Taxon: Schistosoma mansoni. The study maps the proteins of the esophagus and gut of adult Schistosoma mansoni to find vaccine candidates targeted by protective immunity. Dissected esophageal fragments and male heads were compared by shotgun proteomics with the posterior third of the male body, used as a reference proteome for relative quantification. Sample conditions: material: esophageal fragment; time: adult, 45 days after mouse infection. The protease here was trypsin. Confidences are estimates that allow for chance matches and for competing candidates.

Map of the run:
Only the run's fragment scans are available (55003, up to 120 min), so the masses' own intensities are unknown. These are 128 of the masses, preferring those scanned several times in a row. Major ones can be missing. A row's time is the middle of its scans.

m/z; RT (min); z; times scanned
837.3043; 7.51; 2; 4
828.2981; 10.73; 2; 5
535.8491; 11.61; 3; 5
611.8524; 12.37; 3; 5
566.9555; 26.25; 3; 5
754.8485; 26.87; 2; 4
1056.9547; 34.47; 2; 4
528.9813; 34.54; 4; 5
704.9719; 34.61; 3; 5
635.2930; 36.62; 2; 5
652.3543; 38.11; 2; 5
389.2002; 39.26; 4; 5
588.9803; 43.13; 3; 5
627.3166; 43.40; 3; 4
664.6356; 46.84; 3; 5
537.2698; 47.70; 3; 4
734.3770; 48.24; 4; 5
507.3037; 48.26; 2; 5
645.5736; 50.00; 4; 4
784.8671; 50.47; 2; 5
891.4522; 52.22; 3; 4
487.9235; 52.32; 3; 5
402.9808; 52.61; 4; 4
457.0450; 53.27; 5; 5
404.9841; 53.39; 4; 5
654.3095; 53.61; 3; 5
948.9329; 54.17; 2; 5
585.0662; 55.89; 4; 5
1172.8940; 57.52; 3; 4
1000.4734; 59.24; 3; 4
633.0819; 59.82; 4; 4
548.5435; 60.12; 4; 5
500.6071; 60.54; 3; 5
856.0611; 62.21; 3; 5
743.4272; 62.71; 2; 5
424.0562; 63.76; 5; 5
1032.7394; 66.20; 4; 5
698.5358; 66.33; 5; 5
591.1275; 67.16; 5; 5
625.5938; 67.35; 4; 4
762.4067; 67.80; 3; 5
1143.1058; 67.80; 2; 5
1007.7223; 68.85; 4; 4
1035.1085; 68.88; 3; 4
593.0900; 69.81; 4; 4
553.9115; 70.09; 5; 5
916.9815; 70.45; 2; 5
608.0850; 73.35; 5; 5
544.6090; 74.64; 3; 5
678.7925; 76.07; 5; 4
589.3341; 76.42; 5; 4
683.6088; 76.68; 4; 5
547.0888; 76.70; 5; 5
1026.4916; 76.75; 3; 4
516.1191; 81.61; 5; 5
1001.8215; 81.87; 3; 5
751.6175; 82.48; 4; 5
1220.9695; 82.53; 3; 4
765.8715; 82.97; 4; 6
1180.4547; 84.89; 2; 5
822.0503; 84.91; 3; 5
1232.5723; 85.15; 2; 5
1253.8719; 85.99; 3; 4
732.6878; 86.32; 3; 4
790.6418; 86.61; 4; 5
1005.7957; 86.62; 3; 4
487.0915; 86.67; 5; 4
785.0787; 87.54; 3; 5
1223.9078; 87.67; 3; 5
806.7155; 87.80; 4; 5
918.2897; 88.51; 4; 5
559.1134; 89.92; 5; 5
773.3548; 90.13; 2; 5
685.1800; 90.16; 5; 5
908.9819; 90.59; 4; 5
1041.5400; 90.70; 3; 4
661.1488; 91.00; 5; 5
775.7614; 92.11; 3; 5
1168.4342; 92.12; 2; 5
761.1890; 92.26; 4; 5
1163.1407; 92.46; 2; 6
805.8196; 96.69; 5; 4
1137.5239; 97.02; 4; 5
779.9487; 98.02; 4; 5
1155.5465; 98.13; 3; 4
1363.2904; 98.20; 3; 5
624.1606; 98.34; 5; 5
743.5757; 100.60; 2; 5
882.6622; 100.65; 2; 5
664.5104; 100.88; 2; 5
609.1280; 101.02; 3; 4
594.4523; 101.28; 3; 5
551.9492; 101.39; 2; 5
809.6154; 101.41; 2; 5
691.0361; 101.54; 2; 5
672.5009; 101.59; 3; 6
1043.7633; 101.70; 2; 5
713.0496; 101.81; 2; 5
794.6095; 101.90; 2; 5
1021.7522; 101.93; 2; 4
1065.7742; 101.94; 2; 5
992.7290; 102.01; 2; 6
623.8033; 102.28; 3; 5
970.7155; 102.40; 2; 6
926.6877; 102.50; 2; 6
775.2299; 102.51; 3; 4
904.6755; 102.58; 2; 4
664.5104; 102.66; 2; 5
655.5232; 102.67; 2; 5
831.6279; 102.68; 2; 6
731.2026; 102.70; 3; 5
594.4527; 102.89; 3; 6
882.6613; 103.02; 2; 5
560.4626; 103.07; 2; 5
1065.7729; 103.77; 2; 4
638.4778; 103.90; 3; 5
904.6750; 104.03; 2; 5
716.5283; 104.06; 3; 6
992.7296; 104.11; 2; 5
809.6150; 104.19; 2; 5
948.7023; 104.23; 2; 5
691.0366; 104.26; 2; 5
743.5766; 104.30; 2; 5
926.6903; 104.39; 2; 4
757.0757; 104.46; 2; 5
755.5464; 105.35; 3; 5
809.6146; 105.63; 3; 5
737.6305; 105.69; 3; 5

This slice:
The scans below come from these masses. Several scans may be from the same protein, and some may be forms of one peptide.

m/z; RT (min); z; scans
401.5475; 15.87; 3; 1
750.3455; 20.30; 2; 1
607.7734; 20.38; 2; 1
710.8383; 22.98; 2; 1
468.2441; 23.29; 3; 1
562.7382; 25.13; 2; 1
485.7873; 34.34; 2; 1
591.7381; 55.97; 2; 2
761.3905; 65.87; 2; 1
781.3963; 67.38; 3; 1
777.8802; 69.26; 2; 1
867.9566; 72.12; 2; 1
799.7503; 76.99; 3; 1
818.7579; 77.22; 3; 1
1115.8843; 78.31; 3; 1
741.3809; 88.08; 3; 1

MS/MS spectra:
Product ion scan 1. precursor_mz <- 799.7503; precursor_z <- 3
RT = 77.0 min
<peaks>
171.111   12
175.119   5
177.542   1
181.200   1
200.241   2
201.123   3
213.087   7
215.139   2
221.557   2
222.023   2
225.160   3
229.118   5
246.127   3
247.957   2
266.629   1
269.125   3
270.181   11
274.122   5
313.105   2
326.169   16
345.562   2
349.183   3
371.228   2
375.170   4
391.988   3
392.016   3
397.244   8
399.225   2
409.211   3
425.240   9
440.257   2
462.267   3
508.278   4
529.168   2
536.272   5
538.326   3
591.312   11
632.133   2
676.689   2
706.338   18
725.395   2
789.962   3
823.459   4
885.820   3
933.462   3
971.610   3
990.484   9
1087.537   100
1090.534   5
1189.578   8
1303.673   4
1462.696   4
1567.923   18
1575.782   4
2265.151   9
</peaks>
Fragment assignments:
1087.537 → y10
706.338 → y6
326.169 → int(VEP)
171.111 → b2
270.181 → b3
591.312 → y5
425.240 → int(PDLV)
990.484 → y9
213.087 → int(PD)
175.119 → y1
274.122 → int(IC[+57.0215])
229.118 → int(VE)
375.170 → int(C[+57.0215]LT)
823.459 → b8
462.267 → y4
349.183 → y3
201.123 → int(LS)
246.127 → int(IC[+57.0215]-28)
933.462 → y8
269.125 → int(PGN)
538.326 → int(PDLVI)
399.225 → b4
371.228 → a4
215.139 → int(LT)
Rank 1: GLVEPDLVIC[+57.0215]LTPGNLDELSSR
How sure: 99%
From: dTMP kinase (G4VDI4)

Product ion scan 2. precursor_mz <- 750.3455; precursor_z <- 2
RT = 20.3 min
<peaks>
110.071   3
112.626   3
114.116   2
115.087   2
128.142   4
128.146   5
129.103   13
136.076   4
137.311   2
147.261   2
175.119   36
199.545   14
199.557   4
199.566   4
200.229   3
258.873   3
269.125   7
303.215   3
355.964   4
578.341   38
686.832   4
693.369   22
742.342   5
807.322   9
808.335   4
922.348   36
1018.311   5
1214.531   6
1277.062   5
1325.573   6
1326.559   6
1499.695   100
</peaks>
Fragment assignments:
1499.695 → parent
578.341 → y4
175.119 → y1
922.348 → b7
693.369 → y5
807.322 → b6
269.125 → b2-17
1214.531 → y9
1325.573 → b10
136.076 → Y immonium
303.215 → y2
Rank 1: ERYENDDFQKR
How sure: 99%
From: dTMP kinase (G4VDI4)

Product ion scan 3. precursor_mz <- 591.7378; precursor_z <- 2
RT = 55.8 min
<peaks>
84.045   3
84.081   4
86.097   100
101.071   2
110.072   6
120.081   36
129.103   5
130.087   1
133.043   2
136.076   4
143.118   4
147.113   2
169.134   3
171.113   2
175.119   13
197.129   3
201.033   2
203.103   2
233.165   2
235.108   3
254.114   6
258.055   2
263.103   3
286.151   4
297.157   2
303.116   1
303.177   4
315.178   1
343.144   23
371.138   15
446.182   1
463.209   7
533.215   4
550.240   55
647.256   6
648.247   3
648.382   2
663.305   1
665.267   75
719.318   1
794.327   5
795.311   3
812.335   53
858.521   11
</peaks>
Fragment assignments:
86.097 → L/I immonium
665.267 → y5
550.240 → y4
812.335 → y6
120.081 → F immonium
343.144 → a4
371.138 → b4
175.119 → y1
463.209 → y3
647.256 → y5-18
794.327 → y6-18
143.118 → int(GL-28)
286.151 → y2-17
533.215 → y4-17
303.177 → y2
84.045 → Q-17 immonium
648.247 → y5-17
235.108 → int(FD-28)
263.103 → int(FD)
795.311 → y6-17
101.071 → Q immonium
201.033 → b2
133.043 → C(cam) immonium
171.113 → int(GL)
258.055 → b3
446.182 → y3-17
Rank 1: C[+39.9949]GGLFDSC[+57.0215]QR
How sure: 75%
From: Neutral sphingomyelinase (A0A3Q0KHF6), if the peptide is right

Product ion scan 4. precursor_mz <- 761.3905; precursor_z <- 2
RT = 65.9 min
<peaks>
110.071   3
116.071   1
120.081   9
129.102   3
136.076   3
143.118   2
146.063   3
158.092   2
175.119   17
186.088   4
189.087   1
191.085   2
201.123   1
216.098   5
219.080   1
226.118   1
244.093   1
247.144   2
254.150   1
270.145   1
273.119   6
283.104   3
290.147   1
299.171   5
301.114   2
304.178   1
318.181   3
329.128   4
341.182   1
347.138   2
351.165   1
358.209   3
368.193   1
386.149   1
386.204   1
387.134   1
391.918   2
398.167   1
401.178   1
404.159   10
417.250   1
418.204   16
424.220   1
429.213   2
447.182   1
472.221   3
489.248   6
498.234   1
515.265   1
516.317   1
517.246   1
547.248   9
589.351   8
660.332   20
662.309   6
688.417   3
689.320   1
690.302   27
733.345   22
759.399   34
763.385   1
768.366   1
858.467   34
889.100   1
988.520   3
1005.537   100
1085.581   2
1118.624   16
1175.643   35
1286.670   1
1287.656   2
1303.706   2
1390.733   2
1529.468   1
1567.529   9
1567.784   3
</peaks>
Fragment assignments:
1005.537 → y9
1175.643 → y11
759.399 → y7
858.467 → y8
660.332 → y6
175.119 → y1
1118.624 → y10
418.204 → y4
404.159 → b4
547.248 → y5
120.081 → F immonium
273.119 → y2-17
489.248 → a5
216.098 → int(SQ)
299.171 → int(QGI)
186.088 → int(QG)
329.128 → b3-18
318.181 → int(GIF)
158.092 → y1-17
1390.733 → y13
191.085 → a2
347.138 → b3
1303.706 → y12
247.144 → int(FV)
1286.670 → y12-17
219.080 → b2
763.385 → b7
244.093 → int(GAD)
401.178 → y4-17
517.246 → b5
386.204 → int(SQGI)
417.250 → int(GIFV)
290.147 → y2
387.134 → b4-17
386.149 → b4-18
Rank 1: MSQGIFVVLEGADR
How sure: 99%
From: dTMP kinase (G4VDI4)

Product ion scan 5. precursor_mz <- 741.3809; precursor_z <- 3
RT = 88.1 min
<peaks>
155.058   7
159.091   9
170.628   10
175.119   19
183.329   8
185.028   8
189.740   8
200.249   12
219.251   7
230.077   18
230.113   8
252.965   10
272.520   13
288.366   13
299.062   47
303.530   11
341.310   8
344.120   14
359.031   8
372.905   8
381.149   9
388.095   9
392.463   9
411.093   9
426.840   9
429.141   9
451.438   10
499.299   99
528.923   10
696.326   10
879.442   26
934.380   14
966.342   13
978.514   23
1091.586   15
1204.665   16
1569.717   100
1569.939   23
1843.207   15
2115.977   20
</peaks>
Fragment assignments:
499.299 → y4
879.442 → y8
978.514 → y9
175.119 → y1
230.077 → b2
1091.586 → y10
344.120 → b3
381.149 → int(HGAD)
Rank 1: DNNFEDVLALLVHGADPNLR
How sure: 90%
From: phospholipase A2 (A0A5K4FAR8)

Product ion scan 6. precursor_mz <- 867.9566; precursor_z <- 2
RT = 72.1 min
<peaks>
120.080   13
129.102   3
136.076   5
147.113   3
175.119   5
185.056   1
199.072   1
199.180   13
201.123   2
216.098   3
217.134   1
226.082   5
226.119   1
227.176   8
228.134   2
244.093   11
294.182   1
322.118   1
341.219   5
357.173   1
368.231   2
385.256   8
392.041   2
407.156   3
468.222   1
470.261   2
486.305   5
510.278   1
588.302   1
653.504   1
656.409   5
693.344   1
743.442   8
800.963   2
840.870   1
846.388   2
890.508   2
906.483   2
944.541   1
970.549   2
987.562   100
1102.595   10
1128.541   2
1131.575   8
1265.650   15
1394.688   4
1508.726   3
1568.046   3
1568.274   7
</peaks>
Fragment assignments:
987.562 → y9
1265.650 → y11
120.080 → F immonium
199.180 → a2
244.093 → int(NE)
1102.595 → y10
385.256 → y3
743.442 → y7
227.176 → b2
486.305 → y4
175.119 → y1
341.219 → b3
226.082 → int(NE-18)
136.076 → Y immonium
656.409 → y6
1394.688 → y12
216.098 → int(NE-28)
407.156 → int(NEY)
1508.726 → y13
228.134 → int(LN)
470.261 → b4
890.508 → y8
368.231 → y3-17
Rank 1: LLNEYDPFSGLTPLR
How sure: 99%
From: phospholipase A2 (A0A5K4FAR8)

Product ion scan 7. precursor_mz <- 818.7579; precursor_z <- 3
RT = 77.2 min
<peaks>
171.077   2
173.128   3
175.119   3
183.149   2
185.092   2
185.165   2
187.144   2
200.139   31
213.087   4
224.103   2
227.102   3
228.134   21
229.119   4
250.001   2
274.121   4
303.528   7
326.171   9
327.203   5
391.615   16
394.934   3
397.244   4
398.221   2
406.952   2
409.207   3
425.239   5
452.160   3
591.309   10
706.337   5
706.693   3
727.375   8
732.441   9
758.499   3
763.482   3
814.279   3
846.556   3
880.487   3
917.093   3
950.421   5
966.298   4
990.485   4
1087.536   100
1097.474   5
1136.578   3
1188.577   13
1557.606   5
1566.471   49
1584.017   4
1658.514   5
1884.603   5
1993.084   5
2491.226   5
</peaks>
Fragment assignments:
1087.536 → y10
200.139 → a2
228.134 → b2
1188.577 → y11
591.309 → y5
326.171 → int(VEP)
425.239 → int(PDLV)
327.203 → b3
706.337 → y6
229.119 → int(VE)
274.121 → int(IC[+57.0215])
990.485 → y9
213.087 → int(PD)
175.119 → y1
227.102 → int(EP)
185.092 → int(PD-28)
Rank 1: [+57.0215]-GLVEPDLVIC[+57.0215]LTPGNLDELSSR
How sure: 35%
From: dTMP kinase (G4VDI4), if the peptide is right

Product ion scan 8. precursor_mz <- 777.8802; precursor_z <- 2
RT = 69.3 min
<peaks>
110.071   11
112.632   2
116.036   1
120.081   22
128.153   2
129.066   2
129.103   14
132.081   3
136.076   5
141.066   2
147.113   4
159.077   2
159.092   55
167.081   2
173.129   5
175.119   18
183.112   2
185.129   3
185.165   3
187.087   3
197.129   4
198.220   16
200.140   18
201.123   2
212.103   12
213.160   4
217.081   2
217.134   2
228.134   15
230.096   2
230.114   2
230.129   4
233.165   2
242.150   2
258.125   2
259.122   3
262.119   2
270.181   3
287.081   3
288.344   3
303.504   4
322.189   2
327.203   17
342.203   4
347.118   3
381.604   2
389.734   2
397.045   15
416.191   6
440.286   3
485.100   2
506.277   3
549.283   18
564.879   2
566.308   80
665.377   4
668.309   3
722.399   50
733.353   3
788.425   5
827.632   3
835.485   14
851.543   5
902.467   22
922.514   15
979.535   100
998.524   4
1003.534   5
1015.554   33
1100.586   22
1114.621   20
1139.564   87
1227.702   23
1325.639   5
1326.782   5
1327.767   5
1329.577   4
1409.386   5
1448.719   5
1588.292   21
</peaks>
Fragment assignments:
979.535 → y9
1139.564 → y10
566.308 → y4
159.092 → W immonium
722.399 → y6
120.081 → F immonium
175.119 → y1
549.283 → y4-17
922.514 → y8
835.485 → y7
212.103 → b3-18
416.191 → b4
173.129 → int(SL-28)
1325.639 → y11
665.377 → y5
197.129 → int(VP)
230.129 → int(AW-28)
347.118 → int(WC[+57.0215])
733.353 → y13-18^2+
270.181 → int(LGV)
183.112 → int(SL-18)
230.114 → b3
159.077 → b2
258.125 → int(AW)
201.123 → int(SL)
322.189 → y2
141.066 → b2-18
Rank 1: ASAWC[+57.0215]GSLGVPFFR
How sure: 99%
From: phospholipase A2 (A0A5K4FAR8)

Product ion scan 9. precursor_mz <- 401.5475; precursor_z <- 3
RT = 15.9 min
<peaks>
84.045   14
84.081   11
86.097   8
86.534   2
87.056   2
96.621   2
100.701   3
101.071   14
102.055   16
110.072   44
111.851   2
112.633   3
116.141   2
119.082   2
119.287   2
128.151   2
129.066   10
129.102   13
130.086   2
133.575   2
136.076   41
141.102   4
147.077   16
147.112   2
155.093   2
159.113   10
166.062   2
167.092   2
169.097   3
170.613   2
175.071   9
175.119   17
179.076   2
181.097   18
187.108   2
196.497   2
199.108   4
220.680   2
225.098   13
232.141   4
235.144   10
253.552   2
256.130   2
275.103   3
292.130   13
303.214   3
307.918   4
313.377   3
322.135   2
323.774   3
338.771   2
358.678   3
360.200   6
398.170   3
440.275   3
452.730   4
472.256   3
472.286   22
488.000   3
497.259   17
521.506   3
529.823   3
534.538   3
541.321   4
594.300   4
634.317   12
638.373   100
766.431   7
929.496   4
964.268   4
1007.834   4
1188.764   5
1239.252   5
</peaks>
Fragment assignments:
638.373 → y5
110.072 → H immonium
136.076 → Y immonium
181.097 → int(PT-18)
175.119 → y1
147.077 → a2
84.045 → Q-17 immonium
101.071 → Q immonium
292.130 → int(YQ)
84.081 → K-17 immonium
159.113 → int(SV-28)
175.071 → b2
766.431 → y6
929.496 → y7
541.321 → y4
199.108 → int(PT)
303.214 → y2
169.097 → int(SV-18)
440.275 → y3
256.130 → b3-18
187.108 → int(SV)
Rank 1: SSVYQPTHKR
How sure: 99%
From: phospholipase A2 (A0A5K4FAR8)

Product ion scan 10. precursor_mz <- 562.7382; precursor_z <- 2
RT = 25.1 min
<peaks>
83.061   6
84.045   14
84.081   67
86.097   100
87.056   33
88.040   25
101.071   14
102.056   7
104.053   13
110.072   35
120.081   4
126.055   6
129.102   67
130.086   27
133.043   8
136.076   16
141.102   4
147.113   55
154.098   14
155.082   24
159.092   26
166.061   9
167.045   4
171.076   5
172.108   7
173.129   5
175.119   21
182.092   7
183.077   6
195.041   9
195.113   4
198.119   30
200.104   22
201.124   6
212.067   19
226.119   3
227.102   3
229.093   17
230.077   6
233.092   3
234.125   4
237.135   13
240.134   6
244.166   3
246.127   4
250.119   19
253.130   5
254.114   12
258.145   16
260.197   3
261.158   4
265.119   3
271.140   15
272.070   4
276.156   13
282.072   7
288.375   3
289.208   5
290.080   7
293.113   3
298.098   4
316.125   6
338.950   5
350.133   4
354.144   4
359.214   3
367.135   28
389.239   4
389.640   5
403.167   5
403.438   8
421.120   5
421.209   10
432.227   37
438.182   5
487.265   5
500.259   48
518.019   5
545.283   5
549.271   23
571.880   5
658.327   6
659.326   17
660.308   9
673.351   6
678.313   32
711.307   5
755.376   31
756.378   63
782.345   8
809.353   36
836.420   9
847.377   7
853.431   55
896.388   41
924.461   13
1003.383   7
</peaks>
Fragment assignments:
86.097 → L/I immonium
84.081 → K-17 immonium
129.102 → y1-18
147.113 → y1
896.388 → y7
809.353 → y6
87.056 → a1
678.313 → y5
130.086 → y1-17
549.271 → y4
212.067 → b2-17
229.093 → b2
258.145 → y2-18
84.045 → E-18 immonium
104.053 → M immonium
276.156 → y2
660.308 → y5-18
133.043 → C(cam) immonium
102.056 → E immonium
316.125 → b3
403.167 → int(EC[+57.0215]I)
421.120 → int(MEC[+57.0215])
389.239 → y3
Rank 1: NNSMEC[+57.0215]IEK
How sure: 99%
From: phospholipase A2 (A0A5K4FAR8)
Probable co-eluting peptide: QAAPPPEPGMK, 2+, precursor 561.78. Ions: b2 200.104, b3 271.140, y4 432.227, y6 658.327, y7 755.376

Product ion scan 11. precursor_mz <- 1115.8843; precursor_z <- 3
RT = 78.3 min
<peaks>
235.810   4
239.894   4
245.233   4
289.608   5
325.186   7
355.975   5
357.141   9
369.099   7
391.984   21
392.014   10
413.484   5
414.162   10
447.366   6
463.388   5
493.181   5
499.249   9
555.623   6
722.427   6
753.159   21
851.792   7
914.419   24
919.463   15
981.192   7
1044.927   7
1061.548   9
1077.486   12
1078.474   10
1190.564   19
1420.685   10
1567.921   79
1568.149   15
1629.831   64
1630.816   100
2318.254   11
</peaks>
Fragment assignments:
1629.831 → y14
914.419 → b8
1190.564 → b10
919.463 → y7
1077.486 → b9
414.162 → int(PGSDG)
357.141 → int(PGSD)
325.186 → int(PIN)
Rank 1: VANHFDMVYLPGSDGIPINGETVYAYSLFR
How sure: 60%
From: phospholipase A2 (A0A5K4FAR8), if the peptide is right

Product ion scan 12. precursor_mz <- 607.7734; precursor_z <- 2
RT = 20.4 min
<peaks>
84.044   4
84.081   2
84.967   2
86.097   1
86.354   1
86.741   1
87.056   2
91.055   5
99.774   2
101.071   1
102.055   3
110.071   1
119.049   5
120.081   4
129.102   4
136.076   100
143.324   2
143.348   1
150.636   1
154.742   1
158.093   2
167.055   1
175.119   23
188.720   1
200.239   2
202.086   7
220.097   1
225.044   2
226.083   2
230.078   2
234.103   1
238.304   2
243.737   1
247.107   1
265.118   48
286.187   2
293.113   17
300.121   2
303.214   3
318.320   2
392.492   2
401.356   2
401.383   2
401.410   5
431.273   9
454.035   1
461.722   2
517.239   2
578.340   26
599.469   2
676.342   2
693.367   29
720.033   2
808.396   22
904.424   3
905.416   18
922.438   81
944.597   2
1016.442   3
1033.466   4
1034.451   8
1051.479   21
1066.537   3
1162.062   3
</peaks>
Relative to scan 2, this peptide measures about 285.14 Da lighter. The peaks in common include that scan's y1, y2, y4 and y5.
Fragment assignments:
136.076 → Y immonium
922.438 → y7
265.118 → a2
693.367 → y5
578.340 → y4
175.119 → y1
808.396 → y6
1051.479 → y8
905.416 → y7-17
293.113 → b2
431.273 → y3
1034.451 → y8-17
1033.466 → y8-18
84.044 → E-18 immonium
120.081 → F immonium
303.214 → y2
904.424 → y7-18
102.055 → E immonium
517.239 → y8-18^2+
676.342 → y5-17
87.056 → N immonium
84.081 → K-17 immonium
158.093 → y1-17
286.187 → y2-17
461.722 → y7^2+
230.078 → int(ND)
101.071 → Q immonium
Rank 1: YENDDFQKR
How sure: 99%
From: dTMP kinase (G4VDI4)

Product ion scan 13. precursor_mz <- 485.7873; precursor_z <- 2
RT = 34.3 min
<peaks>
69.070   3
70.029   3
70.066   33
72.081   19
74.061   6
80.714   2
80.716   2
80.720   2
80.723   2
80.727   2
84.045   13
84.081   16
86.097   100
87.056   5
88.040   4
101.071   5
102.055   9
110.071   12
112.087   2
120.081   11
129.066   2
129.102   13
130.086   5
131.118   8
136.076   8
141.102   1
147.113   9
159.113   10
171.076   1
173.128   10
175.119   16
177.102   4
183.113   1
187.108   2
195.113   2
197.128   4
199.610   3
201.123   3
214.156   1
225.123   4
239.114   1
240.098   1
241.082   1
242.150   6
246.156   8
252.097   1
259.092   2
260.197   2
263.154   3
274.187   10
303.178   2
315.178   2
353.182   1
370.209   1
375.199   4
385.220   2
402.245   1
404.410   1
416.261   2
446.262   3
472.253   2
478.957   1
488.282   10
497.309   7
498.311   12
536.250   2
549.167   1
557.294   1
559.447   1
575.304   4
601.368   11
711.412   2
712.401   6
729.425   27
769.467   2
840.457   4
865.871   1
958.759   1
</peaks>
Fragment assignments:
86.097 → L/I immonium
729.425 → y6
175.119 → y1
84.045 → E-18 immonium
601.368 → y5
488.282 → y4
102.055 → E immonium
246.156 → y2
242.150 → b2
712.401 → y6-17
101.071 → Q immonium
225.123 → b2-17
375.199 → y3
840.457 → y7-17
711.412 → y6-18
112.087 → R-17 immonium
214.156 → a2
353.182 → b3-17
370.209 → b3
Rank 1: IQQILEAR
How sure: 99%
From: phospholipase A2 (A0A5K4FAR8)

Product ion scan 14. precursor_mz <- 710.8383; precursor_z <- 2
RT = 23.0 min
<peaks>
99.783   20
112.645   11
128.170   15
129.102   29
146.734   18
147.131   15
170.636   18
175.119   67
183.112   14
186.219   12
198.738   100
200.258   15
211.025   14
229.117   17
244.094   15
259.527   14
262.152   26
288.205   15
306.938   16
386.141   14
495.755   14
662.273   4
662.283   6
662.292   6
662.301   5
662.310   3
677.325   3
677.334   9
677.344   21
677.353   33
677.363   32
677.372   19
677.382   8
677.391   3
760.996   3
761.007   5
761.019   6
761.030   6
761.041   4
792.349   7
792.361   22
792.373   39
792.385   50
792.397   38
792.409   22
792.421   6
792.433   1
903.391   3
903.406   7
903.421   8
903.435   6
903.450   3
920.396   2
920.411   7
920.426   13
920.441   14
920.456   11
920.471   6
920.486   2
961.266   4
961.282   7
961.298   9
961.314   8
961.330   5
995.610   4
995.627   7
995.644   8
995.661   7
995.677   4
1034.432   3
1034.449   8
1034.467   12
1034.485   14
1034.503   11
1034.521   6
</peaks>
Fragment assignments:
175.119 → y1
792.385 → y7
677.353 → y6
262.152 → y2
229.117 → b2
920.441 → y8
1034.485 → y9
903.421 → y8-17
Rank 1: IDGTNQDSSQISR
How sure: 99%
From: Zinc finger CCCH domain-containing protein 14 (A0A3Q0KT51)

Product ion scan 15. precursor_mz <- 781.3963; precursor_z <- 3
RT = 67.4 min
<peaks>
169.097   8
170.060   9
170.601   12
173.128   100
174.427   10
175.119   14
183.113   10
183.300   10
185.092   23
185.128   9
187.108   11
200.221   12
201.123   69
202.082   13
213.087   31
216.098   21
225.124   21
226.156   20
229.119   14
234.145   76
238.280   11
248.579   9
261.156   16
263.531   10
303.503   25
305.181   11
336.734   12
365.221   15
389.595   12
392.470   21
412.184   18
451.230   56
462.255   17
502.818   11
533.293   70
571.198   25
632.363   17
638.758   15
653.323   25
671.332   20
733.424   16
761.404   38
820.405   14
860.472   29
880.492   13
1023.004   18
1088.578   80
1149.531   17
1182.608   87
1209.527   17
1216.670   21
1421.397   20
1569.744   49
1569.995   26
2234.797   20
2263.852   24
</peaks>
Fragment assignments:
173.128 → a2
1088.578 → y10
234.145 → y2
533.293 → y5
201.123 → b2
761.404 → y7
860.472 → y8
571.198 → int(PDEND)
1216.670 → y11
1023.004 → y18^2+
462.255 → y4
632.363 → y6
183.113 → b2-18
Rank 1: ISPDENDQNLKDIVEVALDSK
How sure: 99%
From: Dihydroorotate dehydrogenase (quinone), mitochondrial (G4VFD7)

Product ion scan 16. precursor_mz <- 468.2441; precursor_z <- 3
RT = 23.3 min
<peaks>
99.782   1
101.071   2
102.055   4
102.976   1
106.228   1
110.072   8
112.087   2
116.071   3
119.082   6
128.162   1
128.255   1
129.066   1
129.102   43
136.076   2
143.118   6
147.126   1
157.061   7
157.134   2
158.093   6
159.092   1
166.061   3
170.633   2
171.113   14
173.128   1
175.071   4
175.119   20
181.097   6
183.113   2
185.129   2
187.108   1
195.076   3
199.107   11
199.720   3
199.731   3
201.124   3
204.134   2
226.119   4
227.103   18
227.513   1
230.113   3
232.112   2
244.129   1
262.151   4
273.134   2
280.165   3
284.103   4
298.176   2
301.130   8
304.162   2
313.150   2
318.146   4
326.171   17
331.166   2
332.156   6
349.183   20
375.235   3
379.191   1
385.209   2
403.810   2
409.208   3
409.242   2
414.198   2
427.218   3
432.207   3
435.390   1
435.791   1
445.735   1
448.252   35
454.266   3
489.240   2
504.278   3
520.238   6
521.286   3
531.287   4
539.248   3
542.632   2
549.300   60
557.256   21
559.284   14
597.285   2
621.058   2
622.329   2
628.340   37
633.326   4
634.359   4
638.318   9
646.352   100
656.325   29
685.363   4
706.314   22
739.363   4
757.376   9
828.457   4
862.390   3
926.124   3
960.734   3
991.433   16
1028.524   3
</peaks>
Fragment assignments:
175.119 → y1
991.433 → y8
171.113 → b2
158.093 → y1-17
143.118 → a2
102.055 → E immonium
633.326 → y5
504.278 → y4
862.390 → y7
375.235 → y3
112.087 → R-17 immonium
244.129 → y4-17^2+
Rank 1: VAIKENDEETVR
How sure: 90%
From: phospholipase A2 (A0A5K4FAR8)

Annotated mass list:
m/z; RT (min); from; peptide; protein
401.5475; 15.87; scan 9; SSVYQPTHKR; phospholipase A2 (A0A5K4FAR8)
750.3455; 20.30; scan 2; ERYENDDFQKR; dTMP kinase (G4VDI4)
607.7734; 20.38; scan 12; YENDDFQKR; dTMP kinase (G4VDI4)
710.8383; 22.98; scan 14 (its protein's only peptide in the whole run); IDGTNQDSSQISR; Zinc finger CCCH domain-containing protein 14 (A0A3Q0KT51) (rests on one peptide)
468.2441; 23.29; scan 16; VAIKENDEETVR; phospholipase A2 (A0A5K4FAR8)
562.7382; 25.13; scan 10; NNSMEC[+57.0215]IEK; phospholipase A2 (A0A5K4FAR8)
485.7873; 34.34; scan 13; IQQILEAR; phospholipase A2 (A0A5K4FAR8)
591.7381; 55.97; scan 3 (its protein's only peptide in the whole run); C[+39.9949]GGLFDSC[+57.0215]QR (uncertain); Neutral sphingomyelinase (A0A3Q0KHF6), if the peptide is right (rests on one peptide)
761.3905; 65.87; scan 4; MSQGIFVVLEGADR; dTMP kinase (G4VDI4)
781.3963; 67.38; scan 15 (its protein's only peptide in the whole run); ISPDENDQNLKDIVEVALDSK; Dihydroorotate dehydrogenase (quinone), mitochondrial (G4VFD7) (rests on one peptide)
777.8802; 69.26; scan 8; ASAWC[+57.0215]GSLGVPFFR; phospholipase A2 (A0A5K4FAR8)
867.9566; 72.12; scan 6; LLNEYDPFSGLTPLR; phospholipase A2 (A0A5K4FAR8)
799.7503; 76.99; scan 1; GLVEPDLVIC[+57.0215]LTPGNLDELSSR; dTMP kinase (G4VDI4)
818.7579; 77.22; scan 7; [+57.0215]-GLVEPDLVIC[+57.0215]LTPGNLDELSSR (only a guess); dTMP kinase (G4VDI4), if the peptide is right
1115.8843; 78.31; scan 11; VANHFDMVYLPGSDGIPINGETVYAYSLFR (uncertain); phospholipase A2 (A0A5K4FAR8), if the peptide is right
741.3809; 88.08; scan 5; DNNFEDVLALLVHGADPNLR; phospholipase A2 (A0A5K4FAR8)

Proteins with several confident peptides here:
- Scans 1, 2, 4 and 12: 4 peptides of dTMP kinase (G4VDI4). These scans cover residues 5-18, 128-149 and 155-165 of its 235 residues. Scan 7 may belong here too.
- Scans 5, 6, 8, 9, 10, 13 and 16: 7 peptides of phospholipase A2 (A0A5K4FAR8). These scans cover residues 157-183, 245-253, 342-361, 859-866, 872-881 and 1071-1084 of its 1129 residues. Scan 11 may belong here too.